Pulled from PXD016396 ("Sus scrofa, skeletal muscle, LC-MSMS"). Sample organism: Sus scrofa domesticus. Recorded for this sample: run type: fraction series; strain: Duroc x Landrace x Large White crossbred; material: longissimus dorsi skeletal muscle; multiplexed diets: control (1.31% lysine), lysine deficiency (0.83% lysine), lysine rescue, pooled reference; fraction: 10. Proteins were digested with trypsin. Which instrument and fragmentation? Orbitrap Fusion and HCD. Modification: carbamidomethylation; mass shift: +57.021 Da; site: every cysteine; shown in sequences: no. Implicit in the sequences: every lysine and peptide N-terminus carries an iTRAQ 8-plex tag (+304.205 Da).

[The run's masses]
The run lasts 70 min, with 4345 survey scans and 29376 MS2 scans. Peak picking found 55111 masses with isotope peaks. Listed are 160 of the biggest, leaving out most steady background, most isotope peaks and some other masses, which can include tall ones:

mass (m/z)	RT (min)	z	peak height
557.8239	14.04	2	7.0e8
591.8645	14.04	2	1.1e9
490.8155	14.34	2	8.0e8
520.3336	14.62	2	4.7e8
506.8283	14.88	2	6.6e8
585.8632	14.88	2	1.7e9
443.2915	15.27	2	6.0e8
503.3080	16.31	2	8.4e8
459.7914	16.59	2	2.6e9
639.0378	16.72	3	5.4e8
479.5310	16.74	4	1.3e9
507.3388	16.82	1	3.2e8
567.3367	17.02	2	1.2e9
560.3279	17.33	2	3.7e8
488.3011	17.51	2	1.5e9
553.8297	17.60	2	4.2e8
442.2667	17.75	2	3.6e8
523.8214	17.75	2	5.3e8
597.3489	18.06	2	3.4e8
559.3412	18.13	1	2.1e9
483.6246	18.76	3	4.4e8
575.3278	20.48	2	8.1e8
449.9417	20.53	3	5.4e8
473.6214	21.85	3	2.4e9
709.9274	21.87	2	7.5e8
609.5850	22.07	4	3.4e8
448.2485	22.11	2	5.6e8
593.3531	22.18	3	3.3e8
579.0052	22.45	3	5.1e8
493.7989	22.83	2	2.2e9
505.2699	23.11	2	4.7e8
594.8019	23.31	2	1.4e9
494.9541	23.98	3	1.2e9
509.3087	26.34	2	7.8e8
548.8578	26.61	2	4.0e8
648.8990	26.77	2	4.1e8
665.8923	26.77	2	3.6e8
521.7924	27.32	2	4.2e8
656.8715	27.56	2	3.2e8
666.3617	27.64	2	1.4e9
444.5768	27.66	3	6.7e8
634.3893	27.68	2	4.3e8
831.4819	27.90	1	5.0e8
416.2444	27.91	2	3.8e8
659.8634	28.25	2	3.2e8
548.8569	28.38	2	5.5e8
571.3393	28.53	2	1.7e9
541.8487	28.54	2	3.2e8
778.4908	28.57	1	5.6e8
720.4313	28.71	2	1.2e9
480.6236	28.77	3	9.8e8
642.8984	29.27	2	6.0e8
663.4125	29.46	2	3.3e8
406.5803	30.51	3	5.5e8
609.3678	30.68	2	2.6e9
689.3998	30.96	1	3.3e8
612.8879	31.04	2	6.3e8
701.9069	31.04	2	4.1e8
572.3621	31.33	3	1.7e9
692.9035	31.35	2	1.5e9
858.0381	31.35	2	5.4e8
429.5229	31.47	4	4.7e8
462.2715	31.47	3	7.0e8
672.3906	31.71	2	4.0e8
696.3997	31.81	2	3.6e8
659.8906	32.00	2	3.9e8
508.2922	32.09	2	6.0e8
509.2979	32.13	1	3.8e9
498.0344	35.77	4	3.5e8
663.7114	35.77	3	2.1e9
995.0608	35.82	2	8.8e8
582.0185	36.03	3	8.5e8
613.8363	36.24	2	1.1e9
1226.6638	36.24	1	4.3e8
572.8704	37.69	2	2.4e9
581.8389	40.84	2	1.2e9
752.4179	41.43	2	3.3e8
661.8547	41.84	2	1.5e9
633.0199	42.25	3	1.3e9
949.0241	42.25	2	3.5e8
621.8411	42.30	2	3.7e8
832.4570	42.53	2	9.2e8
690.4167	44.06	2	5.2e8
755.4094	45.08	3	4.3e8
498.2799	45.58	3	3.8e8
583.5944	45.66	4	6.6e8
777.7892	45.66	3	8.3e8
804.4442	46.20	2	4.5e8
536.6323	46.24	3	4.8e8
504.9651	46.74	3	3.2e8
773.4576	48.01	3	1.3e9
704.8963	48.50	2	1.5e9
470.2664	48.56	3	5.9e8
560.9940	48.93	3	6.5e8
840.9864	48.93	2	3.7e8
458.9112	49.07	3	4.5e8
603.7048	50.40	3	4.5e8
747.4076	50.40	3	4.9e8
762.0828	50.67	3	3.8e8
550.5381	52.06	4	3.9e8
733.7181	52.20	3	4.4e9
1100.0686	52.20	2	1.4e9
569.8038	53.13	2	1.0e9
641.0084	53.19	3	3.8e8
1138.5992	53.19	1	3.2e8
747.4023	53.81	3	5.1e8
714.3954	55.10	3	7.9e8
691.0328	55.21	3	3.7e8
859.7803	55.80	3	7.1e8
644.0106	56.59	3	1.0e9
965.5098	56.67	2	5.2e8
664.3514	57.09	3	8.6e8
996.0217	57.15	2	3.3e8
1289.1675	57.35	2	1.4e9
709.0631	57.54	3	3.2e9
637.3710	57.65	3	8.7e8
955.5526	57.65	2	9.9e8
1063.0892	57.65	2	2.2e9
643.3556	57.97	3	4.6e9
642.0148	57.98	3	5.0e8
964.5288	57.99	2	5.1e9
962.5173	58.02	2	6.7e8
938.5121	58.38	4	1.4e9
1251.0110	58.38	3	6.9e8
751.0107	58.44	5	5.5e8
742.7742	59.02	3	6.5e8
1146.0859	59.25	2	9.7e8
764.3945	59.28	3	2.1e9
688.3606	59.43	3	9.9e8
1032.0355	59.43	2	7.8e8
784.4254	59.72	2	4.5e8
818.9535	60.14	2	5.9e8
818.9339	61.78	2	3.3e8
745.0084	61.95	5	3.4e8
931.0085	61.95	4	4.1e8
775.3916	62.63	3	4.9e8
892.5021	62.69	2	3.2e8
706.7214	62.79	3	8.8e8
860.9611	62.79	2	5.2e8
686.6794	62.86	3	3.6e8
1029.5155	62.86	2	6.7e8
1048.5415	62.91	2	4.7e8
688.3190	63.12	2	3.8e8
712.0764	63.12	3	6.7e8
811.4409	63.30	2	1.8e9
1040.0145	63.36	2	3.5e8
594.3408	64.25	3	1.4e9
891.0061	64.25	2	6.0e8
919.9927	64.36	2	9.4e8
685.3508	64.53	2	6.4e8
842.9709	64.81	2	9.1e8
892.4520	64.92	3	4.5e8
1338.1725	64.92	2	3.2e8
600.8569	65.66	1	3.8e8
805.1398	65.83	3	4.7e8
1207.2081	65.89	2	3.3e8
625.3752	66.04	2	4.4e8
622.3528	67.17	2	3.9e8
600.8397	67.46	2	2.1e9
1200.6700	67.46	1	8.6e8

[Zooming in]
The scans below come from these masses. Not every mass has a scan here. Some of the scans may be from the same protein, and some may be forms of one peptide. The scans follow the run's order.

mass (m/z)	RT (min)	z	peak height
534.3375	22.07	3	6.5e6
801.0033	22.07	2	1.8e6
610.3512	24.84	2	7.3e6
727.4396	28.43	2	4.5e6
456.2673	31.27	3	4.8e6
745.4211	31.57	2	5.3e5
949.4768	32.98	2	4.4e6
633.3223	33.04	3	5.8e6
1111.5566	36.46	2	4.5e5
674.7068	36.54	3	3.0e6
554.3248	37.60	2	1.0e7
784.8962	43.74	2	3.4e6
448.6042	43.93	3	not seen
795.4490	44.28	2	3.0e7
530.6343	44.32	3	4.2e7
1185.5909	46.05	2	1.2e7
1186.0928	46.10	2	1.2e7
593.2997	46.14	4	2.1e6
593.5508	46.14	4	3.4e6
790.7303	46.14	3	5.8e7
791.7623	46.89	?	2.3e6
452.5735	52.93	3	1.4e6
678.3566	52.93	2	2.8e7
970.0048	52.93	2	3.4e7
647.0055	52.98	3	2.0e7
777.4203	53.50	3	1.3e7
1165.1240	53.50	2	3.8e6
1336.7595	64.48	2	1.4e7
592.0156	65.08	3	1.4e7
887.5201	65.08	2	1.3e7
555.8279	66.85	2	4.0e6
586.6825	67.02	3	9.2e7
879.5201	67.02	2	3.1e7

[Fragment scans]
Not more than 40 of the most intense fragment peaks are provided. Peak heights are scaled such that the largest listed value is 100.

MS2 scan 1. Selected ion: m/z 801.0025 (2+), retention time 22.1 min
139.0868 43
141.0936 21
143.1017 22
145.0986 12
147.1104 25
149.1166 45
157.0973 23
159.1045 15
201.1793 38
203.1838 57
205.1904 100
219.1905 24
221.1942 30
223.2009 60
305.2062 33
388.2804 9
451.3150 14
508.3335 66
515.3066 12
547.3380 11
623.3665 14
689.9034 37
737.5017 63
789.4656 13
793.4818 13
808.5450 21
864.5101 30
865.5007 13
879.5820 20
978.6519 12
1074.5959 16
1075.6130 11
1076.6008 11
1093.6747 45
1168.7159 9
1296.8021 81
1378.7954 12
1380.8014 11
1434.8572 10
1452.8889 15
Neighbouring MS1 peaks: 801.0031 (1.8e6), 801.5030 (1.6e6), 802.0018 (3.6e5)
Candidate: KAAVDGK
Posterior probability: 0.99
Fragment annotation: y2 = 508.3335 | b1 = 737.5017 | b5 = 1093.6747 | y6 = 864.5101 | b2 = 808.5450 | b3 = 879.5820 | y3 = 623.3665 | y1 = 451.3150 | y5 = 793.4818 | b4 = 978.6519 | b5++ = 547.3380

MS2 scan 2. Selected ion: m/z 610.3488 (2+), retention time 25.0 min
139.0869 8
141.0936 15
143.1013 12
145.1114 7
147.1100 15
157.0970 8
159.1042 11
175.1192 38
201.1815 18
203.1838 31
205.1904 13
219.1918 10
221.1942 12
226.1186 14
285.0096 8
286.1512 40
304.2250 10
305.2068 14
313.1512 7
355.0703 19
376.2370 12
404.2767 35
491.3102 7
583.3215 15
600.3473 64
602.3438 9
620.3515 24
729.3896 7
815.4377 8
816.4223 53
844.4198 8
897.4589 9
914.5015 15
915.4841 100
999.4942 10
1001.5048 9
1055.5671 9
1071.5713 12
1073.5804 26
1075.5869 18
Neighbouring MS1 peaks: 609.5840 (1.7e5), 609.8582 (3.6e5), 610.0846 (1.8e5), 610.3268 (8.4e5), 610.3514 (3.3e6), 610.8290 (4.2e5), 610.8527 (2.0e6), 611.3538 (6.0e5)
Candidate: VSEPQSIR
Posterior probability: 0.95
Fragment annotation: y5 = 600.3473 | y7 = 816.4223 | y1 = 175.1192 | b1 = 404.2767 | b3 = 620.3515 | y5-NH3 = 583.3215 | internal PQ = 226.1186 | b3-H2O = 602.3438 | y6 = 729.3896 | internal PQS = 313.1512 | b2 = 491.3102

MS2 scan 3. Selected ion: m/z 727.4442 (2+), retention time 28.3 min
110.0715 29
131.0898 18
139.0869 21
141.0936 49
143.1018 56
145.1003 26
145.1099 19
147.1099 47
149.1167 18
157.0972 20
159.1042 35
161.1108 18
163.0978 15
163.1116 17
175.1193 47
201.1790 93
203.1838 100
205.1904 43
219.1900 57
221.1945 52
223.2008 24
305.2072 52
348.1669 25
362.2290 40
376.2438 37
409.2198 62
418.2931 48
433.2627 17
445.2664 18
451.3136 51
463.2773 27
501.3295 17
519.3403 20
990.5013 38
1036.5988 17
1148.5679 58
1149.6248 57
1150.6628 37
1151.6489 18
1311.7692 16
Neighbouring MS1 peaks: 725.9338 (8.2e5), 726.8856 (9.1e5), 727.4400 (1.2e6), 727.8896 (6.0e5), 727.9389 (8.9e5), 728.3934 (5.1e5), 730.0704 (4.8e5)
Candidate: LTRAQEK
Posterior probability: 0.35
Lower-ranked matches: anything else (confidence 0.65)
Fragment annotation: y1 = 451.3136 | b1 = 418.2931 | b2 = 519.3403 | y6 = 1036.5988 | b2-H2O = 501.3295

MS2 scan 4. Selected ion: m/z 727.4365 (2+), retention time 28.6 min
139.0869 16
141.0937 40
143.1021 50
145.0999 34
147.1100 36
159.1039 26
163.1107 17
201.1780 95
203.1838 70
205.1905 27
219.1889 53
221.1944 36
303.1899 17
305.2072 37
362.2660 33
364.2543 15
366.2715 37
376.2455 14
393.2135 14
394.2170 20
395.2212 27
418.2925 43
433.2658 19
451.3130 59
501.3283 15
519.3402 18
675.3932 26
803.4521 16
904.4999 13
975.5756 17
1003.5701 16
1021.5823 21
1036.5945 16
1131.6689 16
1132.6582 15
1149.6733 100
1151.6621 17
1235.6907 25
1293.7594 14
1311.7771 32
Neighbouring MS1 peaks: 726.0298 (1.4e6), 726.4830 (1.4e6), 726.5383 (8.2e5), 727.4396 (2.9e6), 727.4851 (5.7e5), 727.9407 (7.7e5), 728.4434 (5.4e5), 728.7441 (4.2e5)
Candidate: LTVQEQK
Posterior probability: 0.25
Lower-ranked matches: LTENLQK (confidence 0.05); anything else (confidence 0.70)
Fragment annotation (first sequence): y1 = 451.3130 | b1 = 418.2925 | b2 = 519.3402 | a6 = 975.5756 | b6 = 1003.5701 | y6 = 1036.5945 | b2-H2O = 501.3283

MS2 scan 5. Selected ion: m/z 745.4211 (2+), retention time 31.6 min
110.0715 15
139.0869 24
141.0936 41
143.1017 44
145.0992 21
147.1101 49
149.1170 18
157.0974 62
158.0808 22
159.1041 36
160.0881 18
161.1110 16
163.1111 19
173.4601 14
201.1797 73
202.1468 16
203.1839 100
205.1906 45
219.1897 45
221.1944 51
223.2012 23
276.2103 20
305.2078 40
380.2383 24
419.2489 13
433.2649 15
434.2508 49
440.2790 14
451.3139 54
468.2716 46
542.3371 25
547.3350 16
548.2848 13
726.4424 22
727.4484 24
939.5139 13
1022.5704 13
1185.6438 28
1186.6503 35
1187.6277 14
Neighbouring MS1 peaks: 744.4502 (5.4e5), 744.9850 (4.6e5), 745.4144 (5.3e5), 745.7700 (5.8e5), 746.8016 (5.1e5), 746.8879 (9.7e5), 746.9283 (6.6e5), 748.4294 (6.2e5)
Candidate: no reliable match

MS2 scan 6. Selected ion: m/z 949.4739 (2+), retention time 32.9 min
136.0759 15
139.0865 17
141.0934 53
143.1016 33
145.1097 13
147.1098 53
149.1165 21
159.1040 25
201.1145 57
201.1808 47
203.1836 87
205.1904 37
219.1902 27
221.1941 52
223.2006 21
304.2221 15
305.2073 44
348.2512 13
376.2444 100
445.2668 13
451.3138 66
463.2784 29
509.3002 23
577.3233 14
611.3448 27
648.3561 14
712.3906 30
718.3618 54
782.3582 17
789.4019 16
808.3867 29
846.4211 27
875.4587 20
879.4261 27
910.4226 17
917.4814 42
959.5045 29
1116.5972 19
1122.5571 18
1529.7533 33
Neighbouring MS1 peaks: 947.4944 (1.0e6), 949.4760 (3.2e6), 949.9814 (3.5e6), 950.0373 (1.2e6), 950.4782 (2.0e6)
Candidate: ASM[Oxidation]GDAGLYTCK
Posterior probability: 0.99
Fragment annotation: b1 = 376.2444 | y1 = 451.3138 | b5-CH4SO = 718.3618 | prec-CH4SO++ = 917.4814 | y3 = 712.3906 | b8-CH4SO = 959.5045 | b2 = 463.2784 | b7-CH4SO = 846.4211 | y2 = 611.3448 | y4 = 875.4587 | y7 = 1116.5972 | b5 = 782.3582 | b7 = 910.4226 | b6-CH4SO = 789.4019 | imm Y = 136.0759 | b2-H2O = 445.2668 | a1 = 348.2512

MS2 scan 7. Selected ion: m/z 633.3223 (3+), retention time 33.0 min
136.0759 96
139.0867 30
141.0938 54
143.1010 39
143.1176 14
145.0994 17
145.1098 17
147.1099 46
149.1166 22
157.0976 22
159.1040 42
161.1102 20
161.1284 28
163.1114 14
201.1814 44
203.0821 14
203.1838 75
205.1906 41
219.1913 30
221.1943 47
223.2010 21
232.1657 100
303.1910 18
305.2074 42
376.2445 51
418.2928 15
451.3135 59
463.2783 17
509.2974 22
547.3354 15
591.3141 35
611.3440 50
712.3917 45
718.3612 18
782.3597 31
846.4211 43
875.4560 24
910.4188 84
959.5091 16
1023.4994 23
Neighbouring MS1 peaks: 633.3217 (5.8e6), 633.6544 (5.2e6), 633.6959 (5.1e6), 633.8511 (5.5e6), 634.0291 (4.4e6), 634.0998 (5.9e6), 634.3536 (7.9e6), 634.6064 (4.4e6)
The same neutral mass as scan 6, at another charge and at about the same time. The peaks in common include scan 6's b1, b2, b5, b7, y1, y2, y3 and y4.
Candidate: ASM[Oxidation]GDAGLYTCK
Posterior probability: 0.99
Fragment annotation: imm Y = 136.0759 | b7 = 910.4188 | y1 = 451.3135 | b1 = 376.2445 | y2 = 611.3440 | y3 = 712.3917 | b7-CH4SO = 846.4211 | b5 = 782.3597 | y4 = 875.4560 | b8 = 1023.4994 | b5-CH4SO = 718.3612 | b2 = 463.2783 | b8-CH4SO = 959.5091

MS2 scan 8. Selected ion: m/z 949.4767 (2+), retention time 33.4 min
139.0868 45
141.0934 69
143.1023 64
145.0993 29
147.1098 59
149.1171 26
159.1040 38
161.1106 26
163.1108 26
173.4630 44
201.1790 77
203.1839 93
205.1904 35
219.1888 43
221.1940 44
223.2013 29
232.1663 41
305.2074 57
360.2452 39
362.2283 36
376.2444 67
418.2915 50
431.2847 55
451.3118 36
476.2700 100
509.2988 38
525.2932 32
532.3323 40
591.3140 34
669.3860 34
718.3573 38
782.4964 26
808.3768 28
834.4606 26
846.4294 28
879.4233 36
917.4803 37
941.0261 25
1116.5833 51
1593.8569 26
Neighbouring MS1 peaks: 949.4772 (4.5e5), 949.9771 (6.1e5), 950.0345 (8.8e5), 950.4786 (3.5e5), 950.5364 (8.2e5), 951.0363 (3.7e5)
The same precursor as scan 6 and at about the same time. The peaks in common include that scan's b1, y1 and y7.
Candidate: ASM[Oxidation]GDAGLYTCK
Posterior probability: 0.90
Fragment annotation: b1 = 376.2444 | y7 = 1116.5833 | y10++ = 718.3573 | prec-CH4SO++ = 917.4803 | y1 = 451.3118 | b7-CH4SO = 846.4294

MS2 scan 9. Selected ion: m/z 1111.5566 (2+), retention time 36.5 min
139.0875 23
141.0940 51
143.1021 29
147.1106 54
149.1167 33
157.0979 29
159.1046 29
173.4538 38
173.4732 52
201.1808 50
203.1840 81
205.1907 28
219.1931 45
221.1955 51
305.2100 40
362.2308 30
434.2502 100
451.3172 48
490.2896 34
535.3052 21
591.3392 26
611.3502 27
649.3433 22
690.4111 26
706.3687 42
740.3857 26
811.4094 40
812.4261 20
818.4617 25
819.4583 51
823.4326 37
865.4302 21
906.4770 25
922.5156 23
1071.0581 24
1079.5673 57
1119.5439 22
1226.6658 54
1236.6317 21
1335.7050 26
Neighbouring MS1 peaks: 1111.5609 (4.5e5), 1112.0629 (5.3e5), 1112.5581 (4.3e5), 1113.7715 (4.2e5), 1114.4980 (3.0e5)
Candidate: ETNGLSGSSVVM[Oxidation]ECK
Posterior probability: 0.99
Fragment annotation: b1 = 434.2502 | prec-CH4SO++ = 1079.5673 | b5 = 819.4583 | y1 = 451.3172 | b4 = 706.3687 | cleaved tag = 305.2100 | y4-CH4SO = 823.4326 | y2 = 611.3502 | y3 = 740.3857 | b11 = 1335.7050 | b6 = 906.4770 | b9-H2O = 1119.5439 | b3 = 649.3433 | b2 = 535.3052 | b10 = 1236.6317

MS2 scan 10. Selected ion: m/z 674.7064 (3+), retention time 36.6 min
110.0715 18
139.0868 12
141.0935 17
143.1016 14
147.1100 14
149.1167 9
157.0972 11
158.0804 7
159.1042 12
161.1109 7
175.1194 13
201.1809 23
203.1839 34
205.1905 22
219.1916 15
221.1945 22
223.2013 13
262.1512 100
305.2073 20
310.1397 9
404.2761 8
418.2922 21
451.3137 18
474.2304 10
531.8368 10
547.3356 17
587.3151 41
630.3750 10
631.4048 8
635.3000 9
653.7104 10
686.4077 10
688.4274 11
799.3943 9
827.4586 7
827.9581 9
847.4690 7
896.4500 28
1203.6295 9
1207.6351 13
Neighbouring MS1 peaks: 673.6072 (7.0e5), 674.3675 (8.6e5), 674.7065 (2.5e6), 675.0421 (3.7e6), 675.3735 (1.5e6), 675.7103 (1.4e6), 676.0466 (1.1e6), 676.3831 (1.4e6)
Candidate: LEM[Oxidation]KPPDIPDSR
Posterior probability: 0.99
Fragment annotation: y2 = 262.1512 | y5 = 587.3151 | y8 = 896.4500 | b1 = 418.2922 | b2 = 547.3356 | y1 = 175.1194 | y4 = 474.2304 | b3-CH4SO = 630.3750 | y7 = 799.3943 | internal PPDIPD = 635.3000 | internal PPD = 310.1397

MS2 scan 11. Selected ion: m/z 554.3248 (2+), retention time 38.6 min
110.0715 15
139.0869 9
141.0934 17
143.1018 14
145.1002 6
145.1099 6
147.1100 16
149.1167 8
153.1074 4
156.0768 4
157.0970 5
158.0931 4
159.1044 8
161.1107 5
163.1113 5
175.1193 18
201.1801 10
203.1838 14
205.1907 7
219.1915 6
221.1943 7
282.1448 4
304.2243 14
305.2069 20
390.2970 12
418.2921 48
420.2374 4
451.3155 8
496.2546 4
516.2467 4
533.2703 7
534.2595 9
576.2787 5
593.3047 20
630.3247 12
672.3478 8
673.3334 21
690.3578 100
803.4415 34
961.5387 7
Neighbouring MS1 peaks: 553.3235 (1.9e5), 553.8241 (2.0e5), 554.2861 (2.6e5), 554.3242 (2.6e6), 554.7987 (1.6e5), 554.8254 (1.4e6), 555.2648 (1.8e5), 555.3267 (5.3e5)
Candidate: LPPSFSR
Posterior probability: 0.85
Lower-ranked matches: anything else (confidence 0.15)
Fragment annotation: y6 = 690.3578 | y6-NH3 = 673.3334 | y5 = 593.3047 | y1 = 175.1193 | y6-H2O = 672.3478 | y5-NH3 = 576.2787 | internal PPS = 282.1448 | y4 = 496.2546 | y1-NH3 = 158.0931 | internal PPSFS = 516.2467

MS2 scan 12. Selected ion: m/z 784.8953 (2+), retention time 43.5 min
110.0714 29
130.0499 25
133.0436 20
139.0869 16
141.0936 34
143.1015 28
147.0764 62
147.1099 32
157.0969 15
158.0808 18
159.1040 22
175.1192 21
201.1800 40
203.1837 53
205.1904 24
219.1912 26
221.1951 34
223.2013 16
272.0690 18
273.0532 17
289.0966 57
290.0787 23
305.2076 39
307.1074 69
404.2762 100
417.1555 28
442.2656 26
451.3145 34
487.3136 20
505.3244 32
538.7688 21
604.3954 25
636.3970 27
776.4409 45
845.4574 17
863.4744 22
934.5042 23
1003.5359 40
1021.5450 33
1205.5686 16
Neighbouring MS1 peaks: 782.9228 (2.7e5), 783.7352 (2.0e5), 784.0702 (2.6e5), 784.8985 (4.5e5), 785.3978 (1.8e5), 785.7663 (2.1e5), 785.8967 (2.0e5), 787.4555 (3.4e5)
Candidate: VTVGDSASLQCQ
Posterior probability: 0.99
Fragment annotation: b1 = 404.2762 | y2 = 307.1074 | y1 = 147.0764 | y2-H2O = 289.0966 | b5 = 776.4409 | b8-H2O = 1003.5359 | b8 = 1021.5450 | b2 = 505.3244 | y3-H2O = 417.1555 | b3 = 604.3954 | y1-NH3 = 130.0499 | b7 = 934.5042 | y2-NH3 = 290.0787 | b6 = 863.4744 | b2-H2O = 487.3136 | imm C(cam) = 133.0436 | b6-H2O = 845.4574 | internal VG = 157.0969

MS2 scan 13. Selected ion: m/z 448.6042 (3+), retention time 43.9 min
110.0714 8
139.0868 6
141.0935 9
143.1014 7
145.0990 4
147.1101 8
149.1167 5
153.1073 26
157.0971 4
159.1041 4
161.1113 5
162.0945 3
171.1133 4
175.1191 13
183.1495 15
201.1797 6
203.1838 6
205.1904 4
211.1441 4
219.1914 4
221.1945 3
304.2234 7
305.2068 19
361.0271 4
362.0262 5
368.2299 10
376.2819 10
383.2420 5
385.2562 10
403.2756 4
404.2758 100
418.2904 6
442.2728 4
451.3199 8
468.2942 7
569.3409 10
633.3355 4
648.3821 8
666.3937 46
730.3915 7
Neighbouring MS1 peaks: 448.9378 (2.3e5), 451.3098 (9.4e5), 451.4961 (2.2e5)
Candidate: VPIPTM[Oxidation]PIR
Posterior probability: 0.99
Fragment annotation: y6-CH4SO = 666.3937 | y1 = 175.1191 | y5-CH4SO = 569.3409 | a1 = 376.2819 | y3 = 385.2562 | y3-NH3 = 368.2299 | y4-CH4SO = 468.2942 | y6 = 730.3915 | y5 = 633.3355

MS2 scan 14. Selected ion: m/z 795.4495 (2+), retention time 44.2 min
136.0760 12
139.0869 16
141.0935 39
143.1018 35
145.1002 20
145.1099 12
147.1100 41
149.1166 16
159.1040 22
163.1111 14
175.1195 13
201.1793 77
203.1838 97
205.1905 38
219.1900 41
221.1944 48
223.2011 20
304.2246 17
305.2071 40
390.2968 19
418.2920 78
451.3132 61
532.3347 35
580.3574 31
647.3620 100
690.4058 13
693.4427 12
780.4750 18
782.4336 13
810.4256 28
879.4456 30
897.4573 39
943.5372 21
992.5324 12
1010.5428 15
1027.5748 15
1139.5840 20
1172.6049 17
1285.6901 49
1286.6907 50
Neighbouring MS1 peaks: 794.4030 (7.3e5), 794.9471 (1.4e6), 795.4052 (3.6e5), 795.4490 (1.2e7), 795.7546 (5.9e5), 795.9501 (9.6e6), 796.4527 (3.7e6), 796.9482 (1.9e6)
Candidate: LNDYSIEK
Posterior probability: 0.99
Fragment annotation: b3 = 647.3620 | b1 = 418.2920 | y1 = 451.3132 | b5 = 897.4573 | b2 = 532.3347 | y2 = 580.3574 | b5-H2O = 879.4456 | b4 = 810.4256 | y5 = 943.5372 | b7 = 1139.5840 | a1 = 390.2968 | y4 = 780.4750 | y7 = 1172.6049 | b6 = 1010.5428 | a4 = 782.4336 | y3 = 693.4427 | imm Y = 136.0760 | b6-H2O = 992.5324

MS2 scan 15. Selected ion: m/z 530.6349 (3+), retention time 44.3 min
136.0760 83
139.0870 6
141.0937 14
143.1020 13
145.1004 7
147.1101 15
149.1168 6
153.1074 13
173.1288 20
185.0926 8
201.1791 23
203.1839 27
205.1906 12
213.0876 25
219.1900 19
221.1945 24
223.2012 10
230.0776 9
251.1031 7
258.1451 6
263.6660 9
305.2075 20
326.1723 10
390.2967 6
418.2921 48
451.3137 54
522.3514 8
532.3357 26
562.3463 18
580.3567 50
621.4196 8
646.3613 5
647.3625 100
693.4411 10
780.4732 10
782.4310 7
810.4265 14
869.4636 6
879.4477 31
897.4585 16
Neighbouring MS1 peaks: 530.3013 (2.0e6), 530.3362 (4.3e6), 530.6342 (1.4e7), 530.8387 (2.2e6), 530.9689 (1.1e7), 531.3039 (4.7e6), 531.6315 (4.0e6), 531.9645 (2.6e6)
Same neutral mass as scan 14, in a different charge state and at about the same time. Recurring here: that scan's b2, b3, b4, b5, y1, y2, y3 and y4.
Candidate: LNDYSIEK
Posterior probability: 0.99
Fragment annotation: b3 = 647.3625 | imm Y = 136.0760 | y1 = 451.3137 | y2 = 580.3567 | b1 = 418.2921 | b5-H2O = 879.4477 | b2 = 532.3357 | y2-H2O = 562.3463 | b5 = 897.4585 | b4 = 810.4265 | y3 = 693.4411 | y4 = 780.4732 | internal ND = 230.0776 | internal YS = 251.1031 | a4 = 782.4310 | a1 = 390.2967 | a5 = 869.4636

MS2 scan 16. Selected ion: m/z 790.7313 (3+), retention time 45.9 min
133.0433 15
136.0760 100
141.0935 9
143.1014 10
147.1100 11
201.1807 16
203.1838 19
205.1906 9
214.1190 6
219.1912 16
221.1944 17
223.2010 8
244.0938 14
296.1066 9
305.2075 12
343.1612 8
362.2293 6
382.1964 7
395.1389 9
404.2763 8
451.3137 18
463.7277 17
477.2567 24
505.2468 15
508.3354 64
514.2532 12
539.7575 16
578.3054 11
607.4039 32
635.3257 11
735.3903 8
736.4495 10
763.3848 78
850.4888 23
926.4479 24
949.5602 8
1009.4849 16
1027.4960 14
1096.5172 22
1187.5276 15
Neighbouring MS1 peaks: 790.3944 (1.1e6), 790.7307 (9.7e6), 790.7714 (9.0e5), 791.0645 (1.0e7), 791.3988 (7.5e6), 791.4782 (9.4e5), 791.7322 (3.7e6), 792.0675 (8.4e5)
Candidate: GDTGQYTCYAVNEVGK
Posterior probability: 0.99
Fragment annotation: imm Y = 136.0760 | b5 = 763.3848 | y2 = 508.3354 | y3 = 607.4039 | b6 = 926.4479 | b2 = 477.2567 | y5 = 850.4888 | y1 = 451.3137 | b7-H2O = 1009.4849 | b8 = 1187.5276 | imm C(cam) = 133.0433 | internal NE = 244.0938 | b7 = 1027.4960 | b4 = 635.3257 | b3 = 578.3054 | y4 = 736.4495 | internal CYA = 395.1389 | y6 = 949.5602 | a5 = 735.3903 | internal VNE = 343.1612 | b1 = 362.2293 | internal VN = 214.1190

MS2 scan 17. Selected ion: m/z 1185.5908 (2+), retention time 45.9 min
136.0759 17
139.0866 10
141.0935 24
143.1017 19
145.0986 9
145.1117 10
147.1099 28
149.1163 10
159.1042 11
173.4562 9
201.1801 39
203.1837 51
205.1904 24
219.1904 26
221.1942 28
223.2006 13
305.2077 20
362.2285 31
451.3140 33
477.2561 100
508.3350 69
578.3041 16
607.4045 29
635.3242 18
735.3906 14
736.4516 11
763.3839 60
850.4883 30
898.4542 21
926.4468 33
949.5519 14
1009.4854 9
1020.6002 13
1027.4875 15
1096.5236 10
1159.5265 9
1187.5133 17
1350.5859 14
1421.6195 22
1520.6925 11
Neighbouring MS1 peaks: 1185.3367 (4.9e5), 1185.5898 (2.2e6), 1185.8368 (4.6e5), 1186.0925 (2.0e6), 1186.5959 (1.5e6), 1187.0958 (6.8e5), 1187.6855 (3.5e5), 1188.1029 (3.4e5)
Same neutral mass as scan 16, in a different charge state and at about the same time. Shared peaks include scan 16's b7, b8, y1, y2, y3, y4, y5 and y6.
Candidate: GDTGQYTCYAVNEVGK
Posterior probability: 0.99
Fragment annotation: b2 = 477.2561 | y2 = 508.3350 | b5 = 763.3839 | b6 = 926.4468 | y1 = 451.3140 | b1 = 362.2285 | y5 = 850.4883 | y3 = 607.4045 | b10 = 1421.6195 | a6 = 898.4542 | cleaved tag = 305.2077 | b4 = 635.3242 | imm Y = 136.0759 | b8 = 1187.5133 | b3 = 578.3041 | b7 = 1027.4875 | y6 = 949.5519 | a5 = 735.3906 | b9 = 1350.5859 | y7 = 1020.6002 | y4 = 736.4516 | b11 = 1520.6925 | b7-H2O = 1009.4854 | a8 = 1159.5265

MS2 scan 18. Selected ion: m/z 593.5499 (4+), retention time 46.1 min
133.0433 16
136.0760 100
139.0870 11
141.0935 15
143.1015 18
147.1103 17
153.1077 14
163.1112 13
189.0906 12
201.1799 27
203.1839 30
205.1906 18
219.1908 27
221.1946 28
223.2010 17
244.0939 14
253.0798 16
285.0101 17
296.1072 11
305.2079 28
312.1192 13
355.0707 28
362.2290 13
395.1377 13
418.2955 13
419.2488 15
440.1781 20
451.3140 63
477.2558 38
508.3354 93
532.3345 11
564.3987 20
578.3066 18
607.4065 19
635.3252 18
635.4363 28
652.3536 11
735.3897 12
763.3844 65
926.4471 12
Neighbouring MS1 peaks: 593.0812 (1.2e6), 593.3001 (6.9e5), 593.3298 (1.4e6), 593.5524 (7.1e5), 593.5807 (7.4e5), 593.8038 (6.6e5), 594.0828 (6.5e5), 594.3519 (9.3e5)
Candidate: GDTGQYTCYAVNEVGK at M+1
Posterior probability: 0.95
Fragment annotation: imm Y = 136.0760 | y2 = 508.3354 | b5 = 763.3844 | y1 = 451.3140 | b2 = 477.2558 | cleaved tag = 305.2079 | y3 = 607.4065 | b4 = 635.3252 | b3 = 578.3066 | imm C(cam) = 133.0433 | internal CYA = 395.1377 | b1 = 362.2290 | b6 = 926.4471 | a5 = 735.3897

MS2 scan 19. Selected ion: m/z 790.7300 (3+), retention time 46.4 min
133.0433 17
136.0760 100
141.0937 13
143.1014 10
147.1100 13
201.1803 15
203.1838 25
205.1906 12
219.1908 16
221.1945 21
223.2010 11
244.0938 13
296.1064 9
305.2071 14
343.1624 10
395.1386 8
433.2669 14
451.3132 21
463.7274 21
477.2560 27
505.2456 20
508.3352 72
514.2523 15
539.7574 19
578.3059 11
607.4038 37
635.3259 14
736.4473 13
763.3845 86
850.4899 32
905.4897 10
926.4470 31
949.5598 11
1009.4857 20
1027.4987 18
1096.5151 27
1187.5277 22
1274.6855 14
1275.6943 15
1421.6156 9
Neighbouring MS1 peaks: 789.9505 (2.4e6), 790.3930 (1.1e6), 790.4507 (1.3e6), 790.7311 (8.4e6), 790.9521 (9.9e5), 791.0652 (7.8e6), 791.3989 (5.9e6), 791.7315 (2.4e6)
The same neutral mass as scan 17, in a different charge state and at about the same time. The peaks in common include that scan's b8, b10, y1, y2, y3, y4, y5 and y6.
Candidate: GDTGQYTCYAVNEVGK
Posterior probability: 0.99
Fragment annotation: imm Y = 136.0760 | b5 = 763.3845 | y2 = 508.3352 | y3 = 607.4038 | y5 = 850.4899 | b6 = 926.4470 | b2 = 477.2560 | b8 = 1187.5277 | y1 = 451.3132 | b7-H2O = 1009.4857 | b7 = 1027.4987 | imm C(cam) = 133.0433 | b4 = 635.3259 | internal NE = 244.0938 | y4 = 736.4473 | y6 = 949.5598 | b3 = 578.3059 | b10 = 1421.6156 | internal CYA = 395.1386

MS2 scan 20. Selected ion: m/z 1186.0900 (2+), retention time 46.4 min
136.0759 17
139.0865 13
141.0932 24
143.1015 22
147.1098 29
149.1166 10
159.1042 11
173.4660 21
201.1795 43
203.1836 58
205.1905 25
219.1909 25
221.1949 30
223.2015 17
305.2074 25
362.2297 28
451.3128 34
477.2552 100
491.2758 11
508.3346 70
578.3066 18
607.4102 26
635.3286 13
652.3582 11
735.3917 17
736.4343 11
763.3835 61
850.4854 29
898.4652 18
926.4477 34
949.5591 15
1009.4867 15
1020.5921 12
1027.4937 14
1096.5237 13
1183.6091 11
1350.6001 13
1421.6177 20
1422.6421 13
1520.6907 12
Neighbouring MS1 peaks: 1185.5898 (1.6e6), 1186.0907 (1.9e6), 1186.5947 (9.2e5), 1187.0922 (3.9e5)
Candidate: GDTGQYTCYAVNEVGK at M+1
Posterior probability: 0.99
Fragment annotation: b2 = 477.2552 | y2 = 508.3346 | b5 = 763.3835 | b6 = 926.4477 | y1 = 451.3128 | y5 = 850.4854 | b1 = 362.2297 | y3 = 607.4102 | b10 = 1421.6177 | b3 = 578.3066 | a5 = 735.3917 | imm Y = 136.0759 | b7-H2O = 1009.4867 | y6 = 949.5591 | b7 = 1027.4937 | b9 = 1350.6001 | b4 = 635.3286 | b11 = 1520.6907 | y7 = 1020.5921 | y4 = 736.4343

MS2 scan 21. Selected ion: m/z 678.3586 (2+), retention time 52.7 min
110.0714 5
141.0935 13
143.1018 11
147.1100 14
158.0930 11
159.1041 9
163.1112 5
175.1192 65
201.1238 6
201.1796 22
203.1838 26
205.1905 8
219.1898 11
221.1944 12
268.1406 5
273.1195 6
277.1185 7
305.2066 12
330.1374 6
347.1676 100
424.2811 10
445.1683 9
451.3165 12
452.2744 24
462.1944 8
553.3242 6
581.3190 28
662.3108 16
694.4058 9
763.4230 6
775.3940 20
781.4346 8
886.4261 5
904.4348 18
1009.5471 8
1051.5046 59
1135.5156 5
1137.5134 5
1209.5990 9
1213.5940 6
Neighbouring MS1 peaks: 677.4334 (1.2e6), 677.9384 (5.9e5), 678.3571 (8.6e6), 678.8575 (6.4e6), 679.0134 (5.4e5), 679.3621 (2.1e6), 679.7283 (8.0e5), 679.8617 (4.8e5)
Candidate: FEISIDGDR
Posterior probability: 0.99
Fragment annotation: y3 = 347.1676 | y1 = 175.1192 | b2 = 581.3190 | b1 = 452.2744 | y7 = 775.3940 | y8 = 904.4348 | y6 = 662.3108 | y1-NH3 = 158.0930 | a1 = 424.2811 | b3 = 694.4058 | y4-NH3 = 445.1683 | y4 = 462.1944 | b6 = 1009.5471 | b4 = 781.4346 | a2 = 553.3242 | y3-NH3 = 330.1374 | internal IS = 201.1238 | b4-H2O = 763.4230 | y2-NH3 = 273.1195 | y8-H2O = 886.4261

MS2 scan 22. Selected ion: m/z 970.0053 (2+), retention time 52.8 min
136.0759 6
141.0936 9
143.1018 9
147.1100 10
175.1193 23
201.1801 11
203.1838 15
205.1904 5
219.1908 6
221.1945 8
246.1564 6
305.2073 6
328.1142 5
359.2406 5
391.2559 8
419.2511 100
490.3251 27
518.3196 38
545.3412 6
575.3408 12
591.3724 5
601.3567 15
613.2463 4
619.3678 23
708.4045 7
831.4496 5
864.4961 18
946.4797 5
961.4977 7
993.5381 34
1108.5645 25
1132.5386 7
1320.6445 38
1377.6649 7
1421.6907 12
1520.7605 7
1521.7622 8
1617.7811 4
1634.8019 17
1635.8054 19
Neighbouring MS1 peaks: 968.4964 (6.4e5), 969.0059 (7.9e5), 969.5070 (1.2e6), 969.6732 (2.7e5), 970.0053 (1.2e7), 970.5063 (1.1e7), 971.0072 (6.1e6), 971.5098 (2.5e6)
Candidate: NVTPDDEGVYSVIAR
Posterior probability: 0.99
Fragment annotation: b2 = 518.3196 | y12 = 1320.6445 | y9 = 993.5381 | a2 = 490.3251 | y10 = 1108.5645 | b3 = 619.3678 | y1 = 175.1193 | y8 = 864.4961 | b3-H2O = 601.3567 | y13 = 1421.6907 | y14 iso1 = 1521.7622 | y14 = 1520.7605 | y6 = 708.4045 | b8 = 1132.5386 | prec-NH3++ = 961.4977 | y2 = 246.1564 | imm Y = 136.0759 | y5 = 545.3412 | b6 = 946.4797 | internal PDD = 328.1142 | y3 = 359.2406 | b5 = 831.4496 | a3 = 591.3724 | internal PDDEGV = 613.2463

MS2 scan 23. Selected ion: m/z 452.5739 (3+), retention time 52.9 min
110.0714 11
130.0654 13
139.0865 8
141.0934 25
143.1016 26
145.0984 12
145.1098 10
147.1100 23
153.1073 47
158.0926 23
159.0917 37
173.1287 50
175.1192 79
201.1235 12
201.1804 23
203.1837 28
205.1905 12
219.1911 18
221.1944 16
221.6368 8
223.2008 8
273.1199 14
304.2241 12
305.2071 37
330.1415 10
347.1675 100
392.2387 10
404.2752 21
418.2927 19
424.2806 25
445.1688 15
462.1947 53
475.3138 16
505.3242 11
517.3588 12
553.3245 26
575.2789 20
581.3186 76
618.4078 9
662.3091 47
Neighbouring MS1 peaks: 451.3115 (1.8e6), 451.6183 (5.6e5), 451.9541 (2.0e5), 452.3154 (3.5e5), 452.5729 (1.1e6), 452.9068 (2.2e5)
Same neutral mass as scan 21, in a different charge state and at about the same time. Recurring here: that scan's b2, y1, y3, y4 and y6.
Candidate: FEISIDGDR
Posterior probability: 0.99
Fragment annotation: y3 = 347.1675 | y1 = 175.1192 | b2 = 581.3186 | y4 = 462.1947 | internal IS-CO = 173.1287 | y6 = 662.3091 | a2 = 553.3245 | y1-NH3 = 158.0926 | y5 = 575.2789 | y4-NH3 = 445.1688 | y2-NH3 = 273.1199 | internal IS = 201.1235 | y3-NH3 = 330.1415

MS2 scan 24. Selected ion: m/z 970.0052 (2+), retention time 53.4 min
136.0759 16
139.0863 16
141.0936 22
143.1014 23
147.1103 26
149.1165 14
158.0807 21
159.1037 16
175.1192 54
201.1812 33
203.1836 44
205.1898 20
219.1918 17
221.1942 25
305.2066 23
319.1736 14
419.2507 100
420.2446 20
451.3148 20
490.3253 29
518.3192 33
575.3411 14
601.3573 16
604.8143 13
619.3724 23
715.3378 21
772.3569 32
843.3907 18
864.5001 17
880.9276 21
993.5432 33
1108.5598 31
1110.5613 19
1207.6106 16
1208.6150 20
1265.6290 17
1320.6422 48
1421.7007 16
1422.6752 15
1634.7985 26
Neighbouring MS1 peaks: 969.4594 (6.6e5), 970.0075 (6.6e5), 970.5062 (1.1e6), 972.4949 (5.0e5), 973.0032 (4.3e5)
Same precursor as scan 22. The peaks in common include scan 22's b2, b3, y1, y8, y9, y10, y12 and y13.
Candidate: NVTPDDEGVYSVIAR
Posterior probability: 0.99
Fragment annotation: b1 = 419.2507 | y1 = 175.1192 | y12 = 1320.6422 | b2 = 518.3192 | y9 = 993.5432 | y10 = 1108.5598 | a2 = 490.3253 | b3 = 619.3724 | y8 = 864.5001 | y13 = 1421.7007 | b3-H2O = 601.3573 | imm Y = 136.0759

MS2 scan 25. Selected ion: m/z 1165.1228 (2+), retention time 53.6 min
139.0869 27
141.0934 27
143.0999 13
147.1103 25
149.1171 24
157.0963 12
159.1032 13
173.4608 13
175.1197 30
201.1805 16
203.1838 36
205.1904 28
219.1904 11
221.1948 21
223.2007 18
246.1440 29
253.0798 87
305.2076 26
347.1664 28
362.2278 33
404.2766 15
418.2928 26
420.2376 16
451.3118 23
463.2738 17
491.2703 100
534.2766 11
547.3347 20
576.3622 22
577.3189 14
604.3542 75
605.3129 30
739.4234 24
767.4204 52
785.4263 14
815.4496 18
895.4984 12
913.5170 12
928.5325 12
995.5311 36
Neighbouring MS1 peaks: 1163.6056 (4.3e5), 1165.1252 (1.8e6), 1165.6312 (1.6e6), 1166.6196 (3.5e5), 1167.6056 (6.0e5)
Candidate: LEPSDKFEISIDGDR
Posterior probability: 0.35
Lower-ranked matches: anything else (confidence 0.65)
Fragment annotation: y1 = 175.1197 | y3 = 347.1664 | b1 = 418.2928 | b2 = 547.3347

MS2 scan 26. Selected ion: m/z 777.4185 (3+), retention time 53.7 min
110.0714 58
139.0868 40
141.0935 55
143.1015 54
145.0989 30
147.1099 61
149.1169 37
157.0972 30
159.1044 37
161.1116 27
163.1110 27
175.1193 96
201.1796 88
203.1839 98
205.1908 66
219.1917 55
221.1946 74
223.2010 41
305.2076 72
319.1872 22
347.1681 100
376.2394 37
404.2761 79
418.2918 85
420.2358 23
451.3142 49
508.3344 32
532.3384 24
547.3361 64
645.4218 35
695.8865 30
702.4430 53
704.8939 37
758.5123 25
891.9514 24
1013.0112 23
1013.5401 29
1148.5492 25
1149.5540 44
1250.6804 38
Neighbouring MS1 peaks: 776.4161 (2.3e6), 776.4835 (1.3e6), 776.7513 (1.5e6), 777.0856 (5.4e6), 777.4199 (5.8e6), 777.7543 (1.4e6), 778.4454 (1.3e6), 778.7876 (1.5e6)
Candidate: LEPSDKFEISIDGDR at M+1
Posterior probability: 0.55
Lower-ranked matches: anything else (confidence 0.45)
Fragment annotation: y3 = 347.1681 | y1 = 175.1193 | b1 = 418.2918 | b2 = 547.3361 | b7-NH3++ = 704.8939 | y13++ = 891.9514

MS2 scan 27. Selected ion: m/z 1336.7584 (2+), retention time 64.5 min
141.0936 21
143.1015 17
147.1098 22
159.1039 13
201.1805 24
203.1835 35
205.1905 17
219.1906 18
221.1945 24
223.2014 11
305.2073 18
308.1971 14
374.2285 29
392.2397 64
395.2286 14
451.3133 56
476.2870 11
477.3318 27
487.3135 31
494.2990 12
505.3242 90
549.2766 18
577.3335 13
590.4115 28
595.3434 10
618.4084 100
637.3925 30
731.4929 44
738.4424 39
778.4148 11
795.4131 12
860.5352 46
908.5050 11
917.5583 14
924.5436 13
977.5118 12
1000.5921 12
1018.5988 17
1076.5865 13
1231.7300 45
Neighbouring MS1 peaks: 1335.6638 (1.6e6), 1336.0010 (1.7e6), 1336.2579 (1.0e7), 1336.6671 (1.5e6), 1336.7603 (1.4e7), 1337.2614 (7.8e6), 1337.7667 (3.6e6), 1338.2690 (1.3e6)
Candidate: SLILEGTYTGTPPISVTWK at M+1
Posterior probability: 0.99
Fragment annotation: b3 = 618.4084 | b2 = 505.3242 | b1 = 392.2397 | y1 = 451.3133 | b5 = 860.5352 | y8 = 1231.7300 | b4 = 731.4929 | y3 = 738.4424 | b2-H2O = 487.3135 | y2 = 637.3925 | a3 = 590.4115 | a2 = 477.3318 | b7 = 1018.5988 | internal PPI = 308.1971 | b6 = 917.5583 | internal PPIS = 395.2286 | y5 = 924.5436 | b7-H2O = 1000.5921 | internal PPISVT = 595.3434

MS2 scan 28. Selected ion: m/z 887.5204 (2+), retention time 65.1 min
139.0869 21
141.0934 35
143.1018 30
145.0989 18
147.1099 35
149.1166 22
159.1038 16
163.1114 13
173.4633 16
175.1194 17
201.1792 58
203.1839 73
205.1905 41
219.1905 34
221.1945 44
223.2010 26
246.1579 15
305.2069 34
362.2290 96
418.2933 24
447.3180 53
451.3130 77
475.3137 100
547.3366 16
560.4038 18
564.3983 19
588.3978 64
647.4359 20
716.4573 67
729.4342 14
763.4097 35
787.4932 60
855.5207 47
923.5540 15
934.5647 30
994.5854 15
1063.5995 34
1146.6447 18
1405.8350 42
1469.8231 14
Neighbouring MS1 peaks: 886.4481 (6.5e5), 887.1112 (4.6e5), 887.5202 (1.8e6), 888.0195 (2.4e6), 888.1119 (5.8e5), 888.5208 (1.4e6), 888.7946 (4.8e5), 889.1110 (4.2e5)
Candidate: GLLQAFEM[Oxidation]LK
Posterior probability: 0.99
Fragment annotation: b2 = 475.3137 | b1 = 362.2290 | y1 = 451.3130 | b4 = 716.4573 | b3 = 588.3978 | b5 = 787.4932 | a2 = 447.3180 | prec-CH4SO++ = 855.5207 | b7 = 1063.5995 | b6 = 934.5647 | y3-CH4SO = 647.4359 | y2 = 564.3983 | b8-CH4SO = 1146.6447 | a3 = 560.4038 | y6-CH4SO = 994.5854

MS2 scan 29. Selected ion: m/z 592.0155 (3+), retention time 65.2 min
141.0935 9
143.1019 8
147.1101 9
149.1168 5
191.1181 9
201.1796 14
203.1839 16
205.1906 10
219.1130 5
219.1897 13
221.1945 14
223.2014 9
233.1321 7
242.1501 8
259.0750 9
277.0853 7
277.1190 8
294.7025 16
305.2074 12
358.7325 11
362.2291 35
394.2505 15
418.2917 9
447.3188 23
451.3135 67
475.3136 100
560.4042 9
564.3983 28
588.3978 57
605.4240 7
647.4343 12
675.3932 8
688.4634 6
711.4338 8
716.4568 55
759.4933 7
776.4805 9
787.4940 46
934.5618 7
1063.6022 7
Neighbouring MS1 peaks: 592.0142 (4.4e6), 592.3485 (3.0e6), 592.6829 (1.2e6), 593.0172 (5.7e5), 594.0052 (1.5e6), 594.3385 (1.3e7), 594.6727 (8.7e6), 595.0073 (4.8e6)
The same neutral mass as scan 28, in a different charge state and at about the same time. Recurring here: scan 28's b2, b3, b4, b5, b6, b7, y1 and y2.
Candidate: GLLQAFEM[Oxidation]LK
Posterior probability: 0.99
Fragment annotation: b2 = 475.3136 | y1 = 451.3135 | b3 = 588.3978 | b4 = 716.4568 | b5 = 787.4940 | b1 = 362.2291 | y2 = 564.3983 | a2 = 447.3188 | y3-CH4SO = 647.4343 | y4-CH4SO = 776.4805 | internal AF-CO = 191.1181 | internal EM[Oxidation]-H2O = 259.0750 | a3 = 560.4042 | internal FE = 277.1190 | internal LQ = 242.1501 | y3 = 711.4338 | a5 = 759.4933 | b6 = 934.5618 | b7 = 1063.6022 | internal EM[Oxidation] = 277.0853 | a4 = 688.4634 | internal AF = 219.1130

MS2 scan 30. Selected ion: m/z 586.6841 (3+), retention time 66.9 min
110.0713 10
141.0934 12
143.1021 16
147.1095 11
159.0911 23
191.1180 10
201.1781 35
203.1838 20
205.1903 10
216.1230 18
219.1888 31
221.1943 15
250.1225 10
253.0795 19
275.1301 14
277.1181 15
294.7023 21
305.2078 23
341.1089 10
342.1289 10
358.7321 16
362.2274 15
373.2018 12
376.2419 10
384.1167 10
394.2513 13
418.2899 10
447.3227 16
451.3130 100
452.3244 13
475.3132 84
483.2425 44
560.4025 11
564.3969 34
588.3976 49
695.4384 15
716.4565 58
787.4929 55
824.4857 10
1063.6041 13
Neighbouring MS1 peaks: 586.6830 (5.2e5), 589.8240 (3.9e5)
Compared with scan 29, the neutral mass is about 15.99 Da lighter. Recurring here: that scan's b1, b2, b3, b4, b5, b7, y1 and y2. Shifted by that mass: scan 29's y3 to 695.4384.
Candidate: GLLQAFEMLK
Posterior probability: 0.99
Fragment annotation: y1 = 451.3130 | b2 = 475.3132 | b4 = 716.4565 | b5 = 787.4929 | b3 = 588.3976 | y2 = 564.3969 | cleaved tag = 305.2078 | a2 = 447.3227 | y3 = 695.4384 | b1 = 362.2274 | internal FE = 277.1181 | b7 = 1063.6041 | a3 = 560.4025 | y4 = 824.4857

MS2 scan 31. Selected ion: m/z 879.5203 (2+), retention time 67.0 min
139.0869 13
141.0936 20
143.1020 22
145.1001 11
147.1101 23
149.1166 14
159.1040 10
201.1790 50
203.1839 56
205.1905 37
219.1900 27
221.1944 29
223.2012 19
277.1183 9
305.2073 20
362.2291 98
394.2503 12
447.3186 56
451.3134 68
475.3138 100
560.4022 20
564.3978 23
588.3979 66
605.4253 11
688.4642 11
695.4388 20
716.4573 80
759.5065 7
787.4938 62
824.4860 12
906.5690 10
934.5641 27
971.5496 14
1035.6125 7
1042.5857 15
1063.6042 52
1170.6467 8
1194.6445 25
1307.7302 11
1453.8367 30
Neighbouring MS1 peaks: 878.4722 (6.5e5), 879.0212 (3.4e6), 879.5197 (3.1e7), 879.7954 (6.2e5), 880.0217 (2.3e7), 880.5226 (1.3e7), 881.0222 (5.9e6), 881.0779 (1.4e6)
The same neutral mass as scan 30, in a different charge state and at about the same time. Shared peaks include scan 30's b3, b4, b5, b7, y1, y2, y3 and y4.
Candidate: GLLQAFEMLK
Posterior probability: 0.99
Fragment annotation: b2 = 475.3138 | b1 = 362.2291 | b4 = 716.4573 | y1 = 451.3134 | b3 = 588.3979 | b5 = 787.4938 | a2 = 447.3186 | b7 = 1063.6042 | b6 = 934.5641 | b8 = 1194.6445 | y2 = 564.3978 | y3 = 695.4388 | a3 = 560.4022 | y6 = 1042.5857 | y5 = 971.5496 | y4 = 824.4860 | a4 = 688.4642 | b9 = 1307.7302 | a6 = 906.5690 | internal FE = 277.1183 | y7 = 1170.6467 | a7 = 1035.6125

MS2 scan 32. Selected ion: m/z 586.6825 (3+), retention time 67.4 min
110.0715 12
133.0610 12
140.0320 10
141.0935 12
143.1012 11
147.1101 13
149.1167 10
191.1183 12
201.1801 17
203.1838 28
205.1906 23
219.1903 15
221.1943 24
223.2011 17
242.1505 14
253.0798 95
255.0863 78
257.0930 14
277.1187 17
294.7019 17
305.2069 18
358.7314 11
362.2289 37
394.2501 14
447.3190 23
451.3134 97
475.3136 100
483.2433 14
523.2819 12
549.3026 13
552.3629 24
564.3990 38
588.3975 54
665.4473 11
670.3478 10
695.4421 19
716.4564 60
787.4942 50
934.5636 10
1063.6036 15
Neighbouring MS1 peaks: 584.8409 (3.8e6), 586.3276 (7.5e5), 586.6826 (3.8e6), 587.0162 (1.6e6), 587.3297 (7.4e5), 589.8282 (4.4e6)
Same neutral mass as scan 31, at another charge and at about the same time. Recurring here: that scan's b3, b4, b5, b6, b7, y1, y2 and y3.
Candidate: GLLQAFEMLK
Posterior probability: 0.99
Fragment annotation: b2 = 475.3136 | y1 = 451.3134 | b4 = 716.4564 | b3 = 588.3975 | b5 = 787.4942 | y2 = 564.3990 | b1 = 362.2289 | a2 = 447.3190 | y3 = 695.4421 | internal FE = 277.1187 | b7 = 1063.6036 | internal LQ = 242.1505 | b6 = 934.5636

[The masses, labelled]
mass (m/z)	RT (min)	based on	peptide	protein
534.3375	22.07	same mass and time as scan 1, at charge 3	KAAVDGK	Titin (A0A480SN35)
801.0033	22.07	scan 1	KAAVDGK	Titin (A0A480SN35)
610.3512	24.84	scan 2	VSEPQSIR	Titin (A0A480SN35)
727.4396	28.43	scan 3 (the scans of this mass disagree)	LTRAQEK (only a guess)	-
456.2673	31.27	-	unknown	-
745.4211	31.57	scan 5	unknown	-
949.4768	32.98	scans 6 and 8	ASM[Oxidation]GDAGLYTCK	Titin (A0A480SN35)
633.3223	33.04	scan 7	ASM[Oxidation]GDAGLYTCK	Titin (A0A480SN35)
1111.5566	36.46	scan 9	ETNGLSGSSVVM[Oxidation]ECK	Titin (A0A480SN35)
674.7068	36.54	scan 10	LEM[Oxidation]KPPDIPDSR	Titin (A0A480SN35)
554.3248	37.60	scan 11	LPPSFSR	Titin (A0A480SN35)
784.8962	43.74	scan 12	VTVGDSASLQCQ	Titin (A0A480SN35)
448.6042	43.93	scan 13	VPIPTM[Oxidation]PIR	Titin (A0A480SN35)
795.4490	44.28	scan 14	LNDYSIEK	Titin (A0A480SN35)
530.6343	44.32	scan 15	LNDYSIEK	Titin (A0A480SN35)
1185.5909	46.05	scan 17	GDTGQYTCYAVNEVGK	Titin (A0A480SN35)
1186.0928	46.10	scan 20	GDTGQYTCYAVNEVGK at M+1	Titin (A0A480SN35)
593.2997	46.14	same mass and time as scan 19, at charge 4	GDTGQYTCYAVNEVGK	Titin (A0A480SN35)
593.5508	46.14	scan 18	GDTGQYTCYAVNEVGK at M+1	Titin (A0A480SN35)
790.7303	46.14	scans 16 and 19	GDTGQYTCYAVNEVGK	Titin (A0A480SN35)
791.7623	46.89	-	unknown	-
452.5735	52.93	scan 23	FEISIDGDR	Titin (A0A480SN35)
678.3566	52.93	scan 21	FEISIDGDR	Titin (A0A480SN35)
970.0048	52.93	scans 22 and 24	NVTPDDEGVYSVIAR	Titin (A0A480SN35)
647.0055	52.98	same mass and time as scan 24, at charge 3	NVTPDDEGVYSVIAR	Titin (A0A480SN35)
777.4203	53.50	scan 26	LEPSDKFEISIDGDR at M+1 (uncertain)	Titin (A0A480SN35), if the peptide is right
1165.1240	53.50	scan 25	LEPSDKFEISIDGDR (only a guess)	Titin (A0A480SN35), if the peptide is right
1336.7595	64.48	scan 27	SLILEGTYTGTPPISVTWK at M+1	Titin (A0A480SN35)
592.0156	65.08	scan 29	GLLQAFEM[Oxidation]LK	Titin (A0A480SN35)
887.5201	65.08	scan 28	GLLQAFEM[Oxidation]LK	Titin (A0A480SN35)
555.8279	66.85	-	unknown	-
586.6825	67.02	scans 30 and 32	GLLQAFEMLK	Titin (A0A480SN35)
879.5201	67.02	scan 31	GLLQAFEMLK	Titin (A0A480SN35)

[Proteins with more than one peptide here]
- Scans 1, 2, 6, 7, 8, 9, 10, 11, 12, 13, 14, 15, 16, 17, 18, 19, 20, 21, 22, 23, 24, 27, 28, 29, 30, 31 and 32: 14 peptides of Titin (A0A480SN35). These scans cover residues 3157-3171, 3341-3348, 3351-3369, 3439-3450, 3522-3528, 3685-3700, 3779-3790, 3914-3920, 3924-3931, 4072-4081, 4170-4178, 4361-4375 and 4397-4417 of its 28113 residues. Scans 4, 25 and 26 may belong here too.